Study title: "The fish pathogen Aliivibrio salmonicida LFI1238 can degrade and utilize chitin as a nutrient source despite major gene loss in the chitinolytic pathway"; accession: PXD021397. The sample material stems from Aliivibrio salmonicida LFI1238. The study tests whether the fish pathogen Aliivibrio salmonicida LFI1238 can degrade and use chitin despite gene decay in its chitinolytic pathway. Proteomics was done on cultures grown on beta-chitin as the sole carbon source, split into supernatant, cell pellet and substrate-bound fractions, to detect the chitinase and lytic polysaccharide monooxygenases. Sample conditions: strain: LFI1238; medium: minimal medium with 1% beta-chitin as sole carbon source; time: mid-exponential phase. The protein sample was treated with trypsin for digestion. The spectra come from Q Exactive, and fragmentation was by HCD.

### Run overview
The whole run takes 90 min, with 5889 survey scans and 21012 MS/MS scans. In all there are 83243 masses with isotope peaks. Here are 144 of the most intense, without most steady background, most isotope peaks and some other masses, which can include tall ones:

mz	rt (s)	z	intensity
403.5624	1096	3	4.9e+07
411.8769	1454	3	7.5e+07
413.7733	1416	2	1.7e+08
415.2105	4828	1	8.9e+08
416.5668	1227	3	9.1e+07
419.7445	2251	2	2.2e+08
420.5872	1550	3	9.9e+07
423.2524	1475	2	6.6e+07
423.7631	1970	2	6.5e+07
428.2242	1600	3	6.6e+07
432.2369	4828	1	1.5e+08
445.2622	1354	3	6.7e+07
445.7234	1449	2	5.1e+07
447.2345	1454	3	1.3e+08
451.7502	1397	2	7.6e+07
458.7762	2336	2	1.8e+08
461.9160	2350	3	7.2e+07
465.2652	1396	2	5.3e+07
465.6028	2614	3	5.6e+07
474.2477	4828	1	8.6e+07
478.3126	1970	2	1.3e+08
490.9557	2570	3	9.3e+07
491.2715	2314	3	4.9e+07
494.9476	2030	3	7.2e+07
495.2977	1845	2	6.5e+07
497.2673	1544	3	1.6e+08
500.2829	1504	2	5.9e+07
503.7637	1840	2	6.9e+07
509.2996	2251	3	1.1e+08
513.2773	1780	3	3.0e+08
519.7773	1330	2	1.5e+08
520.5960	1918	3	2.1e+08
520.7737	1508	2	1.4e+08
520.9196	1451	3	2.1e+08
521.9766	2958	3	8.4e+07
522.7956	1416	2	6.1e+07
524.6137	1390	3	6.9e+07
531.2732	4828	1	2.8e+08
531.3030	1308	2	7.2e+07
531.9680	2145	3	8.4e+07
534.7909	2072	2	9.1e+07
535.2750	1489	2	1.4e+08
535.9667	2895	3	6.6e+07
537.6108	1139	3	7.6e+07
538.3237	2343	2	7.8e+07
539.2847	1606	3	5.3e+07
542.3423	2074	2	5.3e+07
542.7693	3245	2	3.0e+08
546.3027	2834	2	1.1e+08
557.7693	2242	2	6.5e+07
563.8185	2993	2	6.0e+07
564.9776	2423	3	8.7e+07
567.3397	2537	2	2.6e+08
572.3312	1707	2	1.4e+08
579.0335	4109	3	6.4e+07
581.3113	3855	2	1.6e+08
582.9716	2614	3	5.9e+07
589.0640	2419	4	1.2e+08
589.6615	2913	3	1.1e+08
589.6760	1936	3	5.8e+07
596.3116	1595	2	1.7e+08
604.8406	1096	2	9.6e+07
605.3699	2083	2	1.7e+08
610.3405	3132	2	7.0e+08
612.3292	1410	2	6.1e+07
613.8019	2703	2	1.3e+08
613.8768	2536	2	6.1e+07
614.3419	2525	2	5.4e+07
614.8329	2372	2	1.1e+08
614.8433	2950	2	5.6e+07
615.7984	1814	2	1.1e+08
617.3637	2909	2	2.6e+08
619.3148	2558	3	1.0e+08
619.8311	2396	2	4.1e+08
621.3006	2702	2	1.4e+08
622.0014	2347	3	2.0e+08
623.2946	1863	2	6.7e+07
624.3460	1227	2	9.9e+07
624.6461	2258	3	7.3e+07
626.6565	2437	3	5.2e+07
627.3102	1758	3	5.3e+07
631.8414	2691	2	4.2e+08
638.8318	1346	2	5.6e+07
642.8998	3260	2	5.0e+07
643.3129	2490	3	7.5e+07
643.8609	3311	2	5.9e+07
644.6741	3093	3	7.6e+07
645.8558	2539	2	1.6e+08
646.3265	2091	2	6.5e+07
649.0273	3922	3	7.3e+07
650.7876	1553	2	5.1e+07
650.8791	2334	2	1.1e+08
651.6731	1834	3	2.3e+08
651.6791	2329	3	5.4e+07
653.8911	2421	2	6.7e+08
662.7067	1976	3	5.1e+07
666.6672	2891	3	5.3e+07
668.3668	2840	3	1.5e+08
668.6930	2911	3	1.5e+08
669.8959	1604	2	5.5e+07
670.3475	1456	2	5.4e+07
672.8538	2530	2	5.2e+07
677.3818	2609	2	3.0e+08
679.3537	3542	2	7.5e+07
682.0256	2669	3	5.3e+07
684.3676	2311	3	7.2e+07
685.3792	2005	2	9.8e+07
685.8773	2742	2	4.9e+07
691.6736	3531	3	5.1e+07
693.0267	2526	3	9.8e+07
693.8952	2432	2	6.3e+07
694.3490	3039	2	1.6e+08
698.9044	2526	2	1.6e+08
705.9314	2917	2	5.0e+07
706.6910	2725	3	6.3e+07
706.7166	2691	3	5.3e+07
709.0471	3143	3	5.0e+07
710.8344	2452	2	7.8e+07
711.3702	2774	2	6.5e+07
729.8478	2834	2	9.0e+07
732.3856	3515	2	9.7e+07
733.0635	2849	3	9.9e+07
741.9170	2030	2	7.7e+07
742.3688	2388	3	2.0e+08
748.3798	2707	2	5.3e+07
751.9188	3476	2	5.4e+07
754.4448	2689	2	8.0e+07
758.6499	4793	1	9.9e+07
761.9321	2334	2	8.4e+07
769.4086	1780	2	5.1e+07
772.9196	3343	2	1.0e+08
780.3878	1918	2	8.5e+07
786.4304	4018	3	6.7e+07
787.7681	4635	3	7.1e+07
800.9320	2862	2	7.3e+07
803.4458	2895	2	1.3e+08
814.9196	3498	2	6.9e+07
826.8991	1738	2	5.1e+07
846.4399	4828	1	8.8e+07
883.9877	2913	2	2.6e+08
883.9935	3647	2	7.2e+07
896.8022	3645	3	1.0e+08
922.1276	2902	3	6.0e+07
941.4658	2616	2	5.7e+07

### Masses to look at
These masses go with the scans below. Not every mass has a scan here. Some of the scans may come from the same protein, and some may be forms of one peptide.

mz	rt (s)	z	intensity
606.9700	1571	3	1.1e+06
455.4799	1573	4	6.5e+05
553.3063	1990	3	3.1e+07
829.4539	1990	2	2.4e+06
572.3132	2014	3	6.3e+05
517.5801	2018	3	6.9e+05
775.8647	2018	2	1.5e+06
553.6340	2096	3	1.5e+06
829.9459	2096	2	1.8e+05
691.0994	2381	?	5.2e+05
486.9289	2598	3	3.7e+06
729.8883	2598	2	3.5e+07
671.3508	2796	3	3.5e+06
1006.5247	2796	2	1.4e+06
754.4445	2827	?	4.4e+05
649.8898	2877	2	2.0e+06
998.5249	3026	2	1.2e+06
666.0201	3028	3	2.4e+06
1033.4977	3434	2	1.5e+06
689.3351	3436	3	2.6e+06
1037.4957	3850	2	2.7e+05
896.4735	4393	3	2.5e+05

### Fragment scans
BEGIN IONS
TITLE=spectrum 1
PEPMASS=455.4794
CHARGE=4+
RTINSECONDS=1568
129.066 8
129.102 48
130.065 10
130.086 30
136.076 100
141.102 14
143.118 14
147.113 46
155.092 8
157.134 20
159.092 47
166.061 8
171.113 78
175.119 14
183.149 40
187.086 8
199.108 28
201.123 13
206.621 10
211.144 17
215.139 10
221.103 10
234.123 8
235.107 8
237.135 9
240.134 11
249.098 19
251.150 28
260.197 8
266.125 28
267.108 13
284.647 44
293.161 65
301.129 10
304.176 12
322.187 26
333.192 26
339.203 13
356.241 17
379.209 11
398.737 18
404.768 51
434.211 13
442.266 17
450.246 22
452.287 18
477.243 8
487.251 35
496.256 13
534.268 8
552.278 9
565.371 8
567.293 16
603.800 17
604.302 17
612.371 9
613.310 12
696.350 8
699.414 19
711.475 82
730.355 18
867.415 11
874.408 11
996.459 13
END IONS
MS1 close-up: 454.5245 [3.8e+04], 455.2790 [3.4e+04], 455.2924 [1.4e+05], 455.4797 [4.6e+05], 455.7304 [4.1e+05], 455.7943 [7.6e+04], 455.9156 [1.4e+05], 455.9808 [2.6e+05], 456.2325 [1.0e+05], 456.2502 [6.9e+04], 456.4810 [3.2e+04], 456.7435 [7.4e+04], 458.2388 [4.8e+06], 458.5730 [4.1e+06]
Plausible peptides:
1. ALHQYPLEHYAYWK (near certain)
Source protein: MOSC domain-containing protein (VSAL_I1485, B6EL70)
Explained peaks:
mz,ion
129.102,y1-H2O
130.086,y1-NH3
136.076,imm Y
147.113,y1
157.134,a2
159.092,imm W
304.176,b3-H2O
322.187,b3
333.192,y2
379.209,int. LHQ
434.211,y6++
450.246,b4
477.243,int. PLEH
496.256,y3
567.293,y4
603.800,y9++
604.302,y9++ isotope
613.310,b5
730.355,y5
867.415,y6
996.459,y7

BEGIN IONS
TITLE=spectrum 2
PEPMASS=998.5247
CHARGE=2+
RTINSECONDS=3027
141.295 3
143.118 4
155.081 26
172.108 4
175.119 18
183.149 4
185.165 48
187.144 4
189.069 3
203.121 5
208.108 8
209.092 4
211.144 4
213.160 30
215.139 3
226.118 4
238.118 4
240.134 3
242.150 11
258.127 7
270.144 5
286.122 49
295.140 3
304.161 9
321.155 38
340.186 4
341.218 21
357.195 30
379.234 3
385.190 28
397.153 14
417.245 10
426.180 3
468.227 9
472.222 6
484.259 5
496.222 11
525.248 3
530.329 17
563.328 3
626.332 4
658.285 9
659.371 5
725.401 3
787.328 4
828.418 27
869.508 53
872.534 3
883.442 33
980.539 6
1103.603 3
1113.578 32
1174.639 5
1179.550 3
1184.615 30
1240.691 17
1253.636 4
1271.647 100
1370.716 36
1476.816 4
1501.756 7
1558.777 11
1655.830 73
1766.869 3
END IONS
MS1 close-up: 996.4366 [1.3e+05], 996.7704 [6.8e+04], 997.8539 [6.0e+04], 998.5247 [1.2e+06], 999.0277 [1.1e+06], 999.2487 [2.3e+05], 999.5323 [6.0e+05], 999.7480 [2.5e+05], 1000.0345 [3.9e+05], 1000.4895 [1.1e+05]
Plausible peptides:
1. VIQPGMVSADEPLELIER (near certain)
Source protein: MOSC domain-containing protein (VSAL_I1485, B6EL70)
Explained peaks:
mz,ion
155.081,int. PG
175.119,y1
183.149,int. PL-CO
185.165,a2
189.069,int. GM
211.144,int. PL
213.160,b2
226.118,int. QP
242.150,int. IQ
286.122,int. PGM
304.161,y2
340.186,int. EPL
341.218,b3
385.190,int. PGMV
417.245,y3
472.222,int. PGMVS
530.329,y4
626.332,b6
659.371,y5
725.401,b7
828.418,y15++
869.508,y7
883.442,y16-H2O++
980.539,y8-H2O
1113.578,y9
1184.615,y10
1253.636,y11-H2O
1271.647,y11
1370.716,y12
1501.756,y13
1558.777,y14
1655.830,y15
1766.869,y16-NH3

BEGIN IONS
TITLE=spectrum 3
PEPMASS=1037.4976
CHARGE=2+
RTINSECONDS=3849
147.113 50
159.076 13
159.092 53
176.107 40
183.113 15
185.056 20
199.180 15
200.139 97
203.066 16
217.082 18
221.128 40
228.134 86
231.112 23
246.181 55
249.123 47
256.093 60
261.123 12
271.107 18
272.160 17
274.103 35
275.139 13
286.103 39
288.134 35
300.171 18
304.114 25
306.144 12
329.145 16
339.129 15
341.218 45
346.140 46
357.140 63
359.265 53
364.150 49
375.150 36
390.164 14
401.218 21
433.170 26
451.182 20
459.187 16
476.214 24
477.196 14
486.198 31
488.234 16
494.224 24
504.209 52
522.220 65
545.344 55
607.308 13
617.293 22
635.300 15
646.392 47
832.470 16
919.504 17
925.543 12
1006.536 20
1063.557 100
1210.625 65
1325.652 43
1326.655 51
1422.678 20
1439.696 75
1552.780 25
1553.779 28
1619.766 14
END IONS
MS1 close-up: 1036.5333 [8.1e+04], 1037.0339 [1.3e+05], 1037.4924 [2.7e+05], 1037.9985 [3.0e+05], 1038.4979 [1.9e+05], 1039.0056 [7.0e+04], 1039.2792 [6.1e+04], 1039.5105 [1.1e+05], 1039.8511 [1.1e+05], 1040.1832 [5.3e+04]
Plausible peptides: no peptide assigned

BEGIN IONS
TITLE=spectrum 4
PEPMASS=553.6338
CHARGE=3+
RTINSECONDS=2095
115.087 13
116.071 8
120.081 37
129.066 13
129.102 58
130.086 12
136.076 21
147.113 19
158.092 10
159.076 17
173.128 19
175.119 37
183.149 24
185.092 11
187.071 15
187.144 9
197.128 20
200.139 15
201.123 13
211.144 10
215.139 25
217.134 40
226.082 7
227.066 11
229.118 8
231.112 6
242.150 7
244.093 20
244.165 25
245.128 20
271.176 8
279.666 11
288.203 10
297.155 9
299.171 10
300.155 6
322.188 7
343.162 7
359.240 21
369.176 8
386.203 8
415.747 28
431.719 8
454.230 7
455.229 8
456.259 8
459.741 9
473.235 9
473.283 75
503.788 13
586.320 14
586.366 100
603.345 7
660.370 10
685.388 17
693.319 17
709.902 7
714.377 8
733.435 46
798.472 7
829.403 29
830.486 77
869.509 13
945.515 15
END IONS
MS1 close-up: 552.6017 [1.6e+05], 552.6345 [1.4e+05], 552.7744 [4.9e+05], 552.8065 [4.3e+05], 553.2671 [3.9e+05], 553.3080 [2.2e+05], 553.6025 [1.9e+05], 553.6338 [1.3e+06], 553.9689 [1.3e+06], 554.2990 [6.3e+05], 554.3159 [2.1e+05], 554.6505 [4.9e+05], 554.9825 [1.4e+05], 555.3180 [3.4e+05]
Plausible peptides:
1. AKGQ[Deamidated]SLQDPFLNALR (very likely)
Source protein: RNA-binding protein Hfq (hfq, B6EMQ7)
Explained peaks:
mz,ion
120.081,b3-H2O++
158.092,y1-NH3
159.076,int. GQ[Deamidated]-CO
173.128,int. SL-CO
175.119,y1
185.092,b4-NH3++
187.071,int. GQ[Deamidated]
200.139,b2
201.123,int. SL
217.134,int. PF-CO
242.150,int. LQ
244.093,int. QD
245.128,int. PF
271.176,y2-NH3
288.203,y2
299.171,int. LNA
359.240,y3
369.176,b4-NH3
386.203,b4
415.747,y7++
454.230,int. LQDP
455.229,b5-H2O
456.259,y4-NH3
473.235,b5
473.283,y4
586.320,b6
586.366,y5
714.377,b7
733.435,y6
829.403,b8
830.486,y7
945.515,y8

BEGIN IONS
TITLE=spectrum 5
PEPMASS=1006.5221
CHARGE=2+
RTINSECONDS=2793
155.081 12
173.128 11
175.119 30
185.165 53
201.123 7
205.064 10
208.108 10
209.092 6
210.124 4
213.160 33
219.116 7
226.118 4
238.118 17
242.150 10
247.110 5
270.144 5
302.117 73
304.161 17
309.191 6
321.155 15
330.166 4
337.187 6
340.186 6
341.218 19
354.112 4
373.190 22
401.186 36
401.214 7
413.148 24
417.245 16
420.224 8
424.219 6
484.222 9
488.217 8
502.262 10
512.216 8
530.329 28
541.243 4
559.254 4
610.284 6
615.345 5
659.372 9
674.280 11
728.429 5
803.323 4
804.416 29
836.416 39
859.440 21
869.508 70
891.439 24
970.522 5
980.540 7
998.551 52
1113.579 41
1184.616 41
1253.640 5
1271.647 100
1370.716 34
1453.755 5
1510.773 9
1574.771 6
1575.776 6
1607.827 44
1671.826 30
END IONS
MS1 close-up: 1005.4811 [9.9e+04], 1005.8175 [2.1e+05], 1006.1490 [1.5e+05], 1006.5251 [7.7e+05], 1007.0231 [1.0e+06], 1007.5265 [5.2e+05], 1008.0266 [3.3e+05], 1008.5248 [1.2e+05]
Against scan 2, the neutral mass is about 15.99 Da heavier. Recurring here: scan 2's y3, y4, y5, y7, y9, y10, y11 and y12. Moved by the same mass, divided by the ion's charge: scan 2's y14 to 1574.771, y15 to 1671.826, y15++ to 836.416.
Plausible peptides:
1. VIQPGM[Oxidation]VSADEPLELIER (near certain)
Source protein: MOSC domain-containing protein (VSAL_I1485, B6EL70)
Explained peaks:
mz,ion
155.081,int. PG
175.119,y1
185.165,a2
205.064,int. GM[Oxidation]
213.160,b2
219.116,int. M[Oxidation]V-CO
226.118,int. QP
242.150,int. IQ
247.110,int. M[Oxidation]V
302.117,int. PGM[Oxidation]
304.161,y2
340.186,int. EPL
341.218,b3
401.186,int. PGM[Oxidation]V
417.245,y3
488.217,int. PGM[Oxidation]VS
530.329,y4
559.254,int. PGM[Oxidation]VSA
659.372,y5
804.416,y15-CH4SO++
836.416,y15++
869.508,y7
891.439,y16-H2O++
980.540,y8-H2O
998.551,y8
1113.579,y9
1184.616,y10
1253.640,y11-H2O
1271.647,y11
1370.716,y12
1453.755,y13-CH4SO
1510.773,y14-CH4SO
1574.771,y14
1575.776,y14 isotope
1607.827,y15-CH4SO
1671.826,y15

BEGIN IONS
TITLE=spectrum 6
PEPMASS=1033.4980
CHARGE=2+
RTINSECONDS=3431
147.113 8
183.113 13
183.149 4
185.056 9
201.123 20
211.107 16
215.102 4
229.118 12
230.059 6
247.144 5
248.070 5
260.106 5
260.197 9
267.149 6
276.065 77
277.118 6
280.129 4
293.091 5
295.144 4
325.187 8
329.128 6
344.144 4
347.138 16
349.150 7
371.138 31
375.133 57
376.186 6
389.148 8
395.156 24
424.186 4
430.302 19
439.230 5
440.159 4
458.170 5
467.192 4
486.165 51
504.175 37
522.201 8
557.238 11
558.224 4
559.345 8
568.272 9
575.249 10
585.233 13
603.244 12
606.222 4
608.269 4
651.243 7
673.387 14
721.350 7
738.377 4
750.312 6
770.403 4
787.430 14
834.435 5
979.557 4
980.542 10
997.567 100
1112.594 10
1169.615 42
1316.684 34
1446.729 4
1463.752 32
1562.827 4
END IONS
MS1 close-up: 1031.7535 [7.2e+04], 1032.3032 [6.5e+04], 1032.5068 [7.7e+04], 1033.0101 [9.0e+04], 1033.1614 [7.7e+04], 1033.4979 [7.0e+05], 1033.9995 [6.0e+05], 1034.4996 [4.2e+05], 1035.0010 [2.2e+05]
Plausible peptides:
1. EVC[Carbamidomethyl]DVFFGDPLNNEGLLK (near certain)
Source protein: MOSC domain-containing protein (VSAL_I1485, B6EL70)
Explained peaks:
mz,ion
147.113,y1
201.123,a2
211.107,b2-H2O
215.102,int. DV
229.118,b2
247.144,int. VF
248.070,int. C[Carbamidomethyl]D-CO
260.106,int. VC[Carbamidomethyl]
260.197,y2
267.149,int. FF-CO
276.065,int. C[Carbamidomethyl]D
295.144,int. FF
325.187,int. PLN
371.138,b3-H2O
375.133,int. VC[Carbamidomethyl]D
389.148,b3
430.302,y4
439.230,int. PLNN
467.192,int. FFGD
486.165,b4-H2O
504.175,b4
522.201,int. C[Carbamidomethyl]DVF
559.345,y5
568.272,int. PLNNE
575.249,a5
585.233,b5-H2O
603.244,b5
673.387,y6
750.312,b6
770.403,y7-NH3
787.430,y7
979.557,y9-H2O
980.542,y9-NH3
997.567,y9
1112.594,y10
1169.615,y11
1316.684,y12
1446.729,y13-NH3
1463.752,y13
1562.827,y14

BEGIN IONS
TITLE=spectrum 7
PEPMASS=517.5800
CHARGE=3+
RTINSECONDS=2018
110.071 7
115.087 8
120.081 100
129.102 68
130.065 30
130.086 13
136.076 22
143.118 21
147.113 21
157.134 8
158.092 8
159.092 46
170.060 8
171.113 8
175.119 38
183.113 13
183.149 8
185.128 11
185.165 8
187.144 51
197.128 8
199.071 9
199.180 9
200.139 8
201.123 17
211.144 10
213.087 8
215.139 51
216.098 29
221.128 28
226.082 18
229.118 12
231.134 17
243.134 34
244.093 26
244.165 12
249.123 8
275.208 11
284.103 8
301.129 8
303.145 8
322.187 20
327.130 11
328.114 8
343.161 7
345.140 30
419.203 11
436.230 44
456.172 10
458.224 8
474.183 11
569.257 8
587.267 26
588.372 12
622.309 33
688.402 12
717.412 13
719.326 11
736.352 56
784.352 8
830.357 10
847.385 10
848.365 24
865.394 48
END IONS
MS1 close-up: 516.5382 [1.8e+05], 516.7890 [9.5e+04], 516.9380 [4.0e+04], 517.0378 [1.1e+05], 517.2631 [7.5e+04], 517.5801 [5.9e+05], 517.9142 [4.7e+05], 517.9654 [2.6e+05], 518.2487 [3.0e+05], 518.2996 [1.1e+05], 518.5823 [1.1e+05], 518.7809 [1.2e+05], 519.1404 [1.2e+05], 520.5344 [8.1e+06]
Plausible peptides:
1. IETNEVENWNFR (near certain)
Source protein: MOSC domain-containing protein (VSAL_I1485, B6EL70)
Explained peaks:
mz,ion
120.081,imm F
158.092,y1-NH3
159.092,imm W
175.119,y1
201.123,int. EV-CO
215.139,a2
216.098,int. TN
226.082,int. NE-H2O
229.118,int. EV
243.134,b2
244.093,int. NE
301.129,int. NW
303.145,y4-NH3++
322.187,y2
327.130,int. ETN-H2O
343.161,int. NEV
345.140,int. ETN
419.203,y3-NH3
436.230,y3
458.224,b4
474.183,int. ETNE
569.257,b5-H2O
587.267,b5
622.309,y4
719.326,y11++
736.352,y5
847.385,y6-H2O
848.365,y6-NH3
865.394,y6

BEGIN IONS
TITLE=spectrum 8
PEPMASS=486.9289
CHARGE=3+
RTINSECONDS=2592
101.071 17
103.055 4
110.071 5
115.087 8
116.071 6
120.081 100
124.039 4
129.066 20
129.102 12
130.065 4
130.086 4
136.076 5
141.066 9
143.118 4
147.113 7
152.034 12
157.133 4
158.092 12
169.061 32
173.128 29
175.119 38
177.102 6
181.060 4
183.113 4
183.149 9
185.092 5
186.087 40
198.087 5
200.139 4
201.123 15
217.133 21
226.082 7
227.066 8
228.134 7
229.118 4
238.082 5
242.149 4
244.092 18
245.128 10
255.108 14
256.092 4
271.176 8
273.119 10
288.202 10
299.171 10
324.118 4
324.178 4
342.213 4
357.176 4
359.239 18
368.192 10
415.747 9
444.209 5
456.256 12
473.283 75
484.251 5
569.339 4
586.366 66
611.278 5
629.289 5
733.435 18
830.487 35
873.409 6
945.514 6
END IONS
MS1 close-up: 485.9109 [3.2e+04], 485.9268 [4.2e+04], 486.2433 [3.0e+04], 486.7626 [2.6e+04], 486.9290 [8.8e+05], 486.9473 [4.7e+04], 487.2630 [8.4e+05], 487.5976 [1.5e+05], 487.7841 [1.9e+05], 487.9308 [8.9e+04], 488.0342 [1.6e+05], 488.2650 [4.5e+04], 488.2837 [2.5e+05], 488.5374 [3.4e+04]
Relative to scan 4, this peptide measures about 200.11 Da lighter. Recurring here: that scan's y2, y3, y4, y5, y6, y7, y7++ and y8. Shifted by that mass: that scan's b4 to 186.087 (b2 here), b5 to 273.119 (b3 here), b8 to 629.289 (b6 here).
Plausible peptides:
1. GQSLQDPFLNALR (near certain)
Source protein: RNA-binding protein Hfq (hfq, B6EMQ7)
Explained peaks:
mz,ion
101.071,imm Q
120.081,imm F
158.092,a2
169.061,b2-NH3
173.128,int. SL-CO
175.119,y1
183.113,int. SL-H2O
186.087,b2
200.139,int. LN-CO
201.123,int. SL
217.133,int. PF-CO
228.134,int. LN
242.149,int. LQ
244.092,int. QD
245.128,int. PF
255.108,b3-H2O
256.092,b3-NH3
271.176,y2-NH3
273.119,b3
288.202,y2
299.171,int. LNA
342.213,y3-NH3
357.176,int. LQD
359.239,y3
368.192,b4-H2O
415.747,y7++
444.209,int. SLQD
456.256,y4-NH3
473.283,y4
569.339,y5-NH3
586.366,y5
611.278,b6-H2O
629.289,b6
733.435,y6
830.487,y7
873.409,b8
945.514,y8

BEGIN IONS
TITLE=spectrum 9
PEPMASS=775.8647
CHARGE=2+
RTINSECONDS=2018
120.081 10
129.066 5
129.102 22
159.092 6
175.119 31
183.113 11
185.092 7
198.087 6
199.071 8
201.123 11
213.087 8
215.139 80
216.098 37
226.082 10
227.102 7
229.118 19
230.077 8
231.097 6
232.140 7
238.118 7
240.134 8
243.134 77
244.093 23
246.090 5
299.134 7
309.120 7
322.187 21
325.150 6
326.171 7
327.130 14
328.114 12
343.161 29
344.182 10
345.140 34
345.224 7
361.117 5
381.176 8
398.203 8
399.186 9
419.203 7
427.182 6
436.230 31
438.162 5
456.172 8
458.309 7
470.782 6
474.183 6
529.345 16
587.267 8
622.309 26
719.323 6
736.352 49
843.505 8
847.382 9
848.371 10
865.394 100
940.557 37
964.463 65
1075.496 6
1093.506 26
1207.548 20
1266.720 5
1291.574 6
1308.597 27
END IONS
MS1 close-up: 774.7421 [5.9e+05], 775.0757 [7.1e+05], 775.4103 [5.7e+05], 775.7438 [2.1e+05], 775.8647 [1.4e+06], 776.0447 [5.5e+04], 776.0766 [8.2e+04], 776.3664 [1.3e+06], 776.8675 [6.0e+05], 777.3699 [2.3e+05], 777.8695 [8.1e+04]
The same neutral mass as scan 7, in a different charge state and at about the same time. Shared peaks include that scan's b5, y1, y2, y3, y4, y5, y6 and y11++.
Plausible peptides:
1. IETNEVENWNFR (near certain)
Source protein: MOSC domain-containing protein (VSAL_I1485, B6EL70)
Explained peaks:
mz,ion
120.081,imm F
159.092,imm W
175.119,y1
198.087,int. TN-H2O
201.123,int. EV-CO
213.087,int. ET-H2O
215.139,a2
216.098,int. TN
226.082,int. NE-H2O
229.118,int. EV
231.097,int. ET
243.134,b2
244.093,int. NE
322.187,y2
325.150,int. NEV-H2O
326.171,b3-H2O
327.130,int. ETN-H2O
343.161,int. NEV
344.182,b3
345.140,int. ETN
419.203,y3-NH3
436.230,y3
474.183,int. ETNE
587.267,b5
622.309,y4
719.323,y11++
736.352,y5
847.382,y6-H2O
848.371,y6-NH3
865.394,y6
964.463,y7
1075.496,y8-H2O
1093.506,y8
1207.548,y9
1291.574,y10-NH3
1308.597,y10

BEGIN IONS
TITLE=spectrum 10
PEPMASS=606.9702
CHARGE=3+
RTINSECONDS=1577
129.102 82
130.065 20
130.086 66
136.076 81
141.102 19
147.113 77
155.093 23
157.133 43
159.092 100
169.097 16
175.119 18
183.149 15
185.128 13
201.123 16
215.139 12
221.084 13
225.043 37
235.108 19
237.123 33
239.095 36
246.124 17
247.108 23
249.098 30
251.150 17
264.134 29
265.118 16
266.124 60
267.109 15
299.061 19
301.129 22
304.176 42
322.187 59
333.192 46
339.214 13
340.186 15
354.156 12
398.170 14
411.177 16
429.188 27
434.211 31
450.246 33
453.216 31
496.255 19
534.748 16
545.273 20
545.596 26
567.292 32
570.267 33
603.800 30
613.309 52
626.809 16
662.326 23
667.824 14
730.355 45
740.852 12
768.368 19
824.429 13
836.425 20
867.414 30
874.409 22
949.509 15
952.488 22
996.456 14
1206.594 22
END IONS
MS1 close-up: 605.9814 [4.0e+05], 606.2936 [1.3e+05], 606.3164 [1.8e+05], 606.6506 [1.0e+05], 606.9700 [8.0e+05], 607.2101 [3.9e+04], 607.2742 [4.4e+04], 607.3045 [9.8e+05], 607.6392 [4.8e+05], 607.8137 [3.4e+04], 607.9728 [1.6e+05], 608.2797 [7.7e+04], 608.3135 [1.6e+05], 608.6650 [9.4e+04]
Same neutral mass as scan 1, in a different charge state and at about the same time. The peaks in common include scan 1's y2, y3, y4, y5, y6, y6++, y7 and y9++.
Plausible peptides:
1. ALHQYPLEHYAYWK (near certain)
Source protein: MOSC domain-containing protein (VSAL_I1485, B6EL70)
Explained peaks:
mz,ion
129.102,y1-H2O
130.086,y1-NH3
136.076,imm Y
147.113,y1
157.133,a2
159.092,imm W
185.128,b2
235.108,int. YA
249.098,int. EH-H2O
251.150,int. LH
266.124,int. HQ
267.109,int. EH
301.129,int. HY
304.176,b3-H2O
322.187,b3
333.192,y2
340.186,int. PLE
398.170,int. YAY
429.188,int. HQY
434.211,y6++
450.246,b4
496.255,y3
545.273,b9++
545.596,y12+++
567.292,y4
603.800,y9++
613.309,b5
626.809,b10++
662.326,b11++
730.355,y5
740.852,y11-NH3++
867.414,y6
952.488,b8
996.456,y7
1206.594,y9

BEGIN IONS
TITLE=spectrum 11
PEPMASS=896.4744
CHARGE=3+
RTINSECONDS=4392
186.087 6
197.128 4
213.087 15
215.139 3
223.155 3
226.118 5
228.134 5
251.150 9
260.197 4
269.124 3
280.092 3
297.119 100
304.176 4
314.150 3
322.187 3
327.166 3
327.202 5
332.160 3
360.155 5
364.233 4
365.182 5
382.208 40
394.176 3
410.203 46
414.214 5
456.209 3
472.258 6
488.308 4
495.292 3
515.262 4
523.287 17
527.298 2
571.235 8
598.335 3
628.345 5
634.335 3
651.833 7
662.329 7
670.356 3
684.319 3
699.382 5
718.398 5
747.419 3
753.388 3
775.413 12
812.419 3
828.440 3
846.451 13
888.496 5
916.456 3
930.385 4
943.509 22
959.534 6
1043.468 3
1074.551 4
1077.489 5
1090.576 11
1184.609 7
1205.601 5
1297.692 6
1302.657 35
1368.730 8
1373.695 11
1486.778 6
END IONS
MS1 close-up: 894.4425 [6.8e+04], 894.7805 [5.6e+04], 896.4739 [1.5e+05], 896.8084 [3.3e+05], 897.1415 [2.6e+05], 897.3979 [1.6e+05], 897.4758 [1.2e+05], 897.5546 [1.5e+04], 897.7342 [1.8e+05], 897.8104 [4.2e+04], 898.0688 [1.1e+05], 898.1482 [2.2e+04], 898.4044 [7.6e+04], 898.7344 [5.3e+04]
Plausible peptides: none found

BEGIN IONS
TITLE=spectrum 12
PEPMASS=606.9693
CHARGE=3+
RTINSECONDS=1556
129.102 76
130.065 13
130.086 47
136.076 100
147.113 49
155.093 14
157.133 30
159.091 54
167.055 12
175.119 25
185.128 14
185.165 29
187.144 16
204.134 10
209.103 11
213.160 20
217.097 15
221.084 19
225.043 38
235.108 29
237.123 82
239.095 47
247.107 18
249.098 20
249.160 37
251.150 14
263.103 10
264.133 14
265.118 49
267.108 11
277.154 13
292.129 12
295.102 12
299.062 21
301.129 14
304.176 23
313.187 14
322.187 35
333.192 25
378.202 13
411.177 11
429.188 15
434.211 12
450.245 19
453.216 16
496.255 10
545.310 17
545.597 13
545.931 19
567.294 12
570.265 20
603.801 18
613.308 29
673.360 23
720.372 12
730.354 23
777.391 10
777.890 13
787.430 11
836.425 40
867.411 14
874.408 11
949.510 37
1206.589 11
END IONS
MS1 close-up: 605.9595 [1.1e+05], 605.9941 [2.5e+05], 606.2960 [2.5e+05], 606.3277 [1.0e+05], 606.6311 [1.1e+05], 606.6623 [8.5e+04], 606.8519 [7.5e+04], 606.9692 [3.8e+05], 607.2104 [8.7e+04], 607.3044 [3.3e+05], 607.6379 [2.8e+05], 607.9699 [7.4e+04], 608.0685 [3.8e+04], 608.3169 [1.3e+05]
Same neutral mass as scan 1, in a different charge state and at about the same time. The peaks in common include scan 1's y1, y2, y3, y4, y5, y6, y6++ and y9++.
Plausible peptides:
1. ALHQYPLEHYAYWK (near certain)
Source protein: MOSC domain-containing protein (VSAL_I1485, B6EL70)
Explained peaks:
mz,ion
129.102,y1-H2O
130.086,y1-NH3
136.076,imm Y
147.113,y1
157.133,a2
159.091,imm W
185.128,b2
304.176,b3-H2O
322.187,b3
333.192,y2
429.188,int. HQY
434.211,y6++
450.245,b4
496.255,y3
545.597,y12+++
545.931,y12+++ isotope
567.294,y4
603.801,y9++
613.308,b5
730.354,y5
867.411,y6
1206.589,y9

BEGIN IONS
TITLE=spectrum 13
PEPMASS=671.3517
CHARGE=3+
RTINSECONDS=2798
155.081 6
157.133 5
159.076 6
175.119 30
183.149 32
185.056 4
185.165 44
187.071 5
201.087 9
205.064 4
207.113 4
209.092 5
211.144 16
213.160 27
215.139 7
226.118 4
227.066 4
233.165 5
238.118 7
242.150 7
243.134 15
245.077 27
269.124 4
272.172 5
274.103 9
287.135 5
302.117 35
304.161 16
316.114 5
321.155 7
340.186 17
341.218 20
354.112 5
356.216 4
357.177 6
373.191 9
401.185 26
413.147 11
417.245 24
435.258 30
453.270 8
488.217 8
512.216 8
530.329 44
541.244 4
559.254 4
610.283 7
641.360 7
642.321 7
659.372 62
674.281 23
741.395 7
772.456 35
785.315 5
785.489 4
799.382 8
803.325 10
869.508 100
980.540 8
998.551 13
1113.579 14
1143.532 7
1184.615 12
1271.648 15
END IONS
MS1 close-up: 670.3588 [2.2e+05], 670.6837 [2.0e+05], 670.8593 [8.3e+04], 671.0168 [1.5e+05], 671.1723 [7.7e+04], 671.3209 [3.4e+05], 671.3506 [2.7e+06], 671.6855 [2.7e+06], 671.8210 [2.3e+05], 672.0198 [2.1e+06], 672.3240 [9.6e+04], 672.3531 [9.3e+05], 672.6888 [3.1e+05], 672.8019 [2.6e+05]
The same neutral mass as scan 5, in a different charge state and at about the same time. Shared peaks include scan 5's y3, y4, y5, y7, y8, y9, y10 and y11.
Plausible peptides:
1. VIQPGM[Oxidation]VSADEPLELIER (near certain)
Source protein: MOSC domain-containing protein (VSAL_I1485, B6EL70)
Explained peaks:
mz,ion
155.081,int. PG
159.076,int. SA
175.119,y1
183.149,int. PL-CO
185.165,a2
187.071,int. AD
205.064,int. GM[Oxidation]
211.144,int. PL
213.160,b2
215.139,int. LE-CO
226.118,int. QP
227.066,int. DE-H2O
242.150,int. IQ
243.134,int. LE
245.077,int. DE
274.103,int. SAD
287.135,y2-NH3
302.117,int. PGM[Oxidation]
304.161,y2
316.114,int. ADE
340.186,int. EPL
341.218,b3
356.216,int. LEL
401.185,int. PGM[Oxidation]V
417.245,y3
435.258,y7++
453.270,int. PLEL
488.217,int. PGM[Oxidation]VS
530.329,y4
559.254,int. PGM[Oxidation]VSA
641.360,y5-H2O
642.321,b6
659.372,y5
741.395,b7
772.456,y6
869.508,y7
980.540,y8-H2O
998.551,y8
1113.579,y9
1143.532,b11
1184.615,y10
1271.648,y11

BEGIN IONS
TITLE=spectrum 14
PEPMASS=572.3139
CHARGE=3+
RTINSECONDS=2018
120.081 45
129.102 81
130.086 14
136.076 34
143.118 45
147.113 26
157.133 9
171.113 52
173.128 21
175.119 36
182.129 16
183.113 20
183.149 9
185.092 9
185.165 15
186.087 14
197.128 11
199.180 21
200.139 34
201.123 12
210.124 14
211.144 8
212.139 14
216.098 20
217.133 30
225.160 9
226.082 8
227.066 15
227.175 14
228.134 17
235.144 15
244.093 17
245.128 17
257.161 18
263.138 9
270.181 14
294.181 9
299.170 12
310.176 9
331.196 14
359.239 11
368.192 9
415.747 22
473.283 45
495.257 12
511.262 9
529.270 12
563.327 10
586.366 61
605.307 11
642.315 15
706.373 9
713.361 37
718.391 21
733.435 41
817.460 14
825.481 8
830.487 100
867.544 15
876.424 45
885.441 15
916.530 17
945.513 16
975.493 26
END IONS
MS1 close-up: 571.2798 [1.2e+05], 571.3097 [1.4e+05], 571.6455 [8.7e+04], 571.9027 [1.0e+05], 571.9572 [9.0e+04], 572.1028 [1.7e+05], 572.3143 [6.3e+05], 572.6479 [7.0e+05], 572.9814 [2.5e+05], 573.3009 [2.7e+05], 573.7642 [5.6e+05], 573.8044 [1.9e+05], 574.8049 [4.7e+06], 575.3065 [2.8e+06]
Plausible peptides:
1. [Carbamidomethyl]-AKGQSLQDPFLNALR (long shot)
2. AK[Carbamidomethyl]GQSLQDPFLNALR (long shot)
Source protein: RNA-binding protein Hfq (hfq, B6EMQ7), if the peptide is right
Explained peaks, assuming the first:
mz,ion
120.081,b2-H2O++
175.119,y1
257.161,b2
299.170,int. LNA
359.239,y3
415.747,y7++
473.283,y4
511.262,b5-H2O
529.270,b5
586.366,y5
733.435,y6
830.487,y7
885.441,b8
945.513,y8

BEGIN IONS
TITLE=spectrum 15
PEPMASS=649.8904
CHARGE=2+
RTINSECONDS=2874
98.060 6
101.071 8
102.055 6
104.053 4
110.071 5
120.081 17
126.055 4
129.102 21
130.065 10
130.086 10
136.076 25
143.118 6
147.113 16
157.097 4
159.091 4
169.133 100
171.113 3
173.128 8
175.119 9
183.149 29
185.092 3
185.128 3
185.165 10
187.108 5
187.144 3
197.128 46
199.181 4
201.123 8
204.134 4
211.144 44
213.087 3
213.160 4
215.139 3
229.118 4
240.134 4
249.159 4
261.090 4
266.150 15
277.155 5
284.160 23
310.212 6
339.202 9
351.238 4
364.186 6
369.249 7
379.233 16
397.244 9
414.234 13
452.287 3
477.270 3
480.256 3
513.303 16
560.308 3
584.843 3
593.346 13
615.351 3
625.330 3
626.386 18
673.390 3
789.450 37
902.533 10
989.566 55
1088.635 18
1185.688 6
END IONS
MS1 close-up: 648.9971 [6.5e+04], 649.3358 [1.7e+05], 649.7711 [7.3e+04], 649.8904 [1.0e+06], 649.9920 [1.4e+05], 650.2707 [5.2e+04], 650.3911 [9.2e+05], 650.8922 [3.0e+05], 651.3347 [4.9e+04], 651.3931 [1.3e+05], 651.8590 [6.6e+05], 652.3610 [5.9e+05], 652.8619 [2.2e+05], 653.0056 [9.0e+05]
Plausible peptides:
1. IPVSIYLVN[Ammonia-loss]GIK (likely)
Source protein: RNA-binding protein Hfq (hfq, B6EMQ7), if the peptide is right
Explained peaks:
mz,ion
129.102,y1-H2O
130.086,y1-NH3
136.076,imm Y
143.118,int. GI-CO
147.113,y1
169.133,int. PV-CO
171.113,int. GI
173.128,int. SI-CO
183.149,a2
185.165,int. LV-CO
187.108,int. VS
197.128,int. PV
201.123,int. SI
211.144,b2
213.160,int. LV
249.159,int. IY-CO
266.150,int. PVS-H2O
277.155,int. IY
284.160,int. PVS
310.212,b3
364.186,int. SIY
369.249,a4
379.233,b4-H2O
397.244,b4
414.234,y4
477.270,int. SIYL
513.303,y5
560.308,int. PVSIY
593.346,y11++
626.386,y6
673.390,b6
789.450,y7
902.533,y8
989.566,y9
1088.635,y10
1185.688,y11

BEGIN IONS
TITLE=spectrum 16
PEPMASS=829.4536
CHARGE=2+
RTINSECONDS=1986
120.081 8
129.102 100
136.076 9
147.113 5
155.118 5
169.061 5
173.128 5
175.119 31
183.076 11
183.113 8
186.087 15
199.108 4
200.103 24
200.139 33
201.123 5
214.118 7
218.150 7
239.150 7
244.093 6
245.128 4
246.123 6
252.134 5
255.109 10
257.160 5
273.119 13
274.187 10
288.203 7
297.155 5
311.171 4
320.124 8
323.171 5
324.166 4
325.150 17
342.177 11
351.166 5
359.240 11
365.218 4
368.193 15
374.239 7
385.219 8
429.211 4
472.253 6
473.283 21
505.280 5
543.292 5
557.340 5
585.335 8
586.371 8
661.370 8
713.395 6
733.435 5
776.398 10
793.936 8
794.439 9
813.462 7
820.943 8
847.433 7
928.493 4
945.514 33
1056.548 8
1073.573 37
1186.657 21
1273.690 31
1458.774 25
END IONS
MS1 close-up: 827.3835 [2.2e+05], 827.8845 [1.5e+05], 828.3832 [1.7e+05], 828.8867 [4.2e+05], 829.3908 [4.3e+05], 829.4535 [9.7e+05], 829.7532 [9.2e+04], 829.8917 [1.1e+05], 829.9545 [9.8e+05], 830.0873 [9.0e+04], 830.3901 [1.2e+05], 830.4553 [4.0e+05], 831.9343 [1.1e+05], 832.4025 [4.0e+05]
Compared with scan 4, the neutral mass is about 0.99 Da lighter. The peaks in common include that scan's b2, y1, y2, y3, y4, y5, y6 and y8. Shifted by that mass: scan 4's b4 to 385.219, b5 to 472.253, b6 to 585.335, b7 to 713.395.
Plausible peptides:
1. AKGQSLQDPFLNALR (near certain)
Source protein: RNA-binding protein Hfq (hfq, B6EMQ7)
Explained peaks:
mz,ion
120.081,imm F
173.128,int. SL-CO
175.119,y1
183.113,b2-NH3
186.087,int. GQ
200.139,b2
201.123,int. SL
239.150,b3-H2O
244.093,int. QD
245.128,int. PF
255.109,int. GQS-H2O
257.160,b3
273.119,int. GQS
288.203,y2
359.240,y3
368.193,b4-NH3
385.219,b4
472.253,b5
473.283,y4
543.292,int. PFLNA
557.340,a6
585.335,b6
586.371,y5
713.395,b7
733.435,y6
793.936,y14++
794.439,y14++ isotope
813.462,y7-NH3
820.943,precursor-NH3++
928.493,y8-NH3
945.514,y8
1056.548,y9-NH3
1073.573,y9
1186.657,y10
1273.690,y11
1458.774,y13

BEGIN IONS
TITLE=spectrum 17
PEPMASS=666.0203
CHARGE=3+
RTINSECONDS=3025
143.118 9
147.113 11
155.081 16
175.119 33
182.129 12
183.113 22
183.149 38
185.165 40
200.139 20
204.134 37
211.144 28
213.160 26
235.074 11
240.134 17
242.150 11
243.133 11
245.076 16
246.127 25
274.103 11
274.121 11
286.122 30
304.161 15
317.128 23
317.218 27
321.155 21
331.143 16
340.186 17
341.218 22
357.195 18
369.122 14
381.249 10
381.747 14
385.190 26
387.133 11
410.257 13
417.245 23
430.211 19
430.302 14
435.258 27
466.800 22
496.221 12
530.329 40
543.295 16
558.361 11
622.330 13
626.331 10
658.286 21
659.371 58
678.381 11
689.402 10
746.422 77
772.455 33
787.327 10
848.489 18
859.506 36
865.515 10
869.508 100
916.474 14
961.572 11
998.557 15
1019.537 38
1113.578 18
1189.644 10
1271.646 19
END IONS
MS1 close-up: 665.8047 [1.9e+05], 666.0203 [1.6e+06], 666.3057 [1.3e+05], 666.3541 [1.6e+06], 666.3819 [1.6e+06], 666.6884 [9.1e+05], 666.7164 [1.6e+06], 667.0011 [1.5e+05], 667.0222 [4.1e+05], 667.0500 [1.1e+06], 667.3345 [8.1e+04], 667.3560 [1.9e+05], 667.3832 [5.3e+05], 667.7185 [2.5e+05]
The same neutral mass as scan 2, at another charge and at about the same time. Shared peaks include that scan's y1, y2, y3, y4, y5, y7, y9 and y11.
Plausible peptides:
1. VIQPGMVSADEPLELIER (near certain)
Source protein: MOSC domain-containing protein (VSAL_I1485, B6EL70)
Explained peaks:
mz,ion
175.119,y1
185.165,a2
213.160,b2
274.103,int. SAD
286.122,int. PGM
304.161,y2
340.186,int. EPL
341.218,b3
385.190,int. PGMV
417.245,y3
435.258,y7++
530.329,y4
626.331,b6
659.371,y5
772.455,y6
869.508,y7
998.557,y8
1113.578,y9
1271.646,y11
Likely co-fragmented peptide: QVEKPLLGIC[Carbamidomethyl]LGMQLLGK, charge 3, m/z 666.38; its peaks: y1 147.113, y2 204.134, y3 317.218, y4 430.302, y5 558.361, y6 689.402, y7 746.422, y8 859.506, b8 865.515, y9 1019.537, y11 1189.644

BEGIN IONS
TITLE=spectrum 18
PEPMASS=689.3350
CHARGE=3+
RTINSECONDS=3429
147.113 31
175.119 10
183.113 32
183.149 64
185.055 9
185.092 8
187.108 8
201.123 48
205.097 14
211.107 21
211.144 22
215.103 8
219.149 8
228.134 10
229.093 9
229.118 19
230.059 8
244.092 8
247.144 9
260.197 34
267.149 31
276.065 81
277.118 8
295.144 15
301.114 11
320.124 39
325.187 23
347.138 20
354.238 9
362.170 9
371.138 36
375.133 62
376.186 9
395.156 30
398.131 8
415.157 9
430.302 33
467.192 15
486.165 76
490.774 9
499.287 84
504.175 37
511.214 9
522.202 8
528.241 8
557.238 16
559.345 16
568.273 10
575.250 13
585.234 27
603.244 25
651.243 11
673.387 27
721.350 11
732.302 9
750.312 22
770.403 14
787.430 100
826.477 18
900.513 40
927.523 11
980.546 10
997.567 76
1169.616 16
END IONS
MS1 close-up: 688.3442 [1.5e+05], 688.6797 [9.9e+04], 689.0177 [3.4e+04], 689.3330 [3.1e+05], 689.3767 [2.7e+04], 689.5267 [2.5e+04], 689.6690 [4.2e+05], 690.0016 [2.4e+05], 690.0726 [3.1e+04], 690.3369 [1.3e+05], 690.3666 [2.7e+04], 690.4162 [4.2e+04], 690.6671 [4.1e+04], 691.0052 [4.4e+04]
Same neutral mass as scan 6, in a different charge state and at about the same time. Shared peaks include that scan's y1, y2, y4, y5, y6, y7, y9 and y11.
Plausible peptides:
1. EVC[Carbamidomethyl]DVFFGDPLNNEGLLK (near certain)
Source protein: MOSC domain-containing protein (VSAL_I1485, B6EL70)
Explained peaks:
mz,ion
147.113,y1
183.149,int. PL-CO
187.108,int. DV-CO
201.123,a2
205.097,int. FG
211.107,b2-H2O
211.144,int. PL
215.103,int. DV
219.149,int. VF-CO
228.134,int. LN
229.093,int. NN
229.118,b2
244.092,int. NE
247.144,int. VF
260.197,y2
267.149,int. FF-CO
276.065,int. C[Carbamidomethyl]D
295.144,int. FF
301.114,int. NEG
320.124,int. FGD
325.187,int. PLN
362.170,int. DVF
371.138,b3-H2O
375.133,int. VC[Carbamidomethyl]D
415.157,int. NNEG
430.302,y4
467.192,int. FFGD
486.165,b4-H2O
490.774,y9-NH3++
499.287,y9++
504.175,b4
522.202,int. C[Carbamidomethyl]DVF
559.345,y5
568.273,int. PLNNE
575.250,a5
585.234,b5-H2O
603.244,b5
673.387,y6
732.302,b6-H2O
750.312,b6
770.403,y7-NH3
787.430,y7
900.513,y8
980.546,y9-NH3
997.567,y9
1169.616,y11

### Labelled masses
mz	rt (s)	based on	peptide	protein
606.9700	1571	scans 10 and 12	ALHQYPLEHYAYWK	MOSC domain-containing protein (B6EL70)
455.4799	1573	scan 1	ALHQYPLEHYAYWK	MOSC domain-containing protein (B6EL70)
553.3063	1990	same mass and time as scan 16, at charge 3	AKGQSLQDPFLNALR	hfq
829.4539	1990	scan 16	AKGQSLQDPFLNALR	hfq
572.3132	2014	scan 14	[Carbamidomethyl]-AKGQSLQDPFLNALR (only a guess)	hfq, if the peptide is right
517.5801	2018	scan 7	IETNEVENWNFR	MOSC domain-containing protein (B6EL70)
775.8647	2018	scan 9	IETNEVENWNFR	MOSC domain-containing protein (B6EL70)
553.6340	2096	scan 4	AKGQ[Deamidated]SLQDPFLNALR	hfq
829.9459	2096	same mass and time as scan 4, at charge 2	AKGQ[Deamidated]SLQDPFLNALR	hfq
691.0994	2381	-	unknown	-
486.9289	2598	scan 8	GQSLQDPFLNALR	hfq
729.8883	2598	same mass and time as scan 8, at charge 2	GQSLQDPFLNALR	hfq
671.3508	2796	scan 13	VIQPGM[Oxidation]VSADEPLELIER	MOSC domain-containing protein (B6EL70)
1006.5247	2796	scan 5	VIQPGM[Oxidation]VSADEPLELIER	MOSC domain-containing protein (B6EL70)
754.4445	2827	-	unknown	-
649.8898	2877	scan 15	IPVSIYLVN[Ammonia-loss]GIK (uncertain)	hfq, if the peptide is right
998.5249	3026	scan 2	VIQPGMVSADEPLELIER	MOSC domain-containing protein (B6EL70)
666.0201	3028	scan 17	VIQPGMVSADEPLELIER	MOSC domain-containing protein (B6EL70)
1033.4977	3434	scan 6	EVC[Carbamidomethyl]DVFFGDPLNNEGLLK	MOSC domain-containing protein (B6EL70)
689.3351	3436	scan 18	EVC[Carbamidomethyl]DVFFGDPLNNEGLLK	MOSC domain-containing protein (B6EL70)
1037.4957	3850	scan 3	unknown	-
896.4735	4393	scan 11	unknown	-

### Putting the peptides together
- Scans 1, 2, 5, 6, 7, 9, 10, 12, 13, 17 and 18: 4 peptides of MOSC domain-containing protein (VSAL_I1485, B6EL70). These scans cover residues 57-70, 148-165, 174-191 and 210-221 of its 232 residues.
- Scans 4, 8 and 16: 2 peptides of RNA-binding protein Hfq (hfq, B6EMQ7). These scans cover residues 2-16 of its 88 residues. Scans 14 and 15 may belong here too.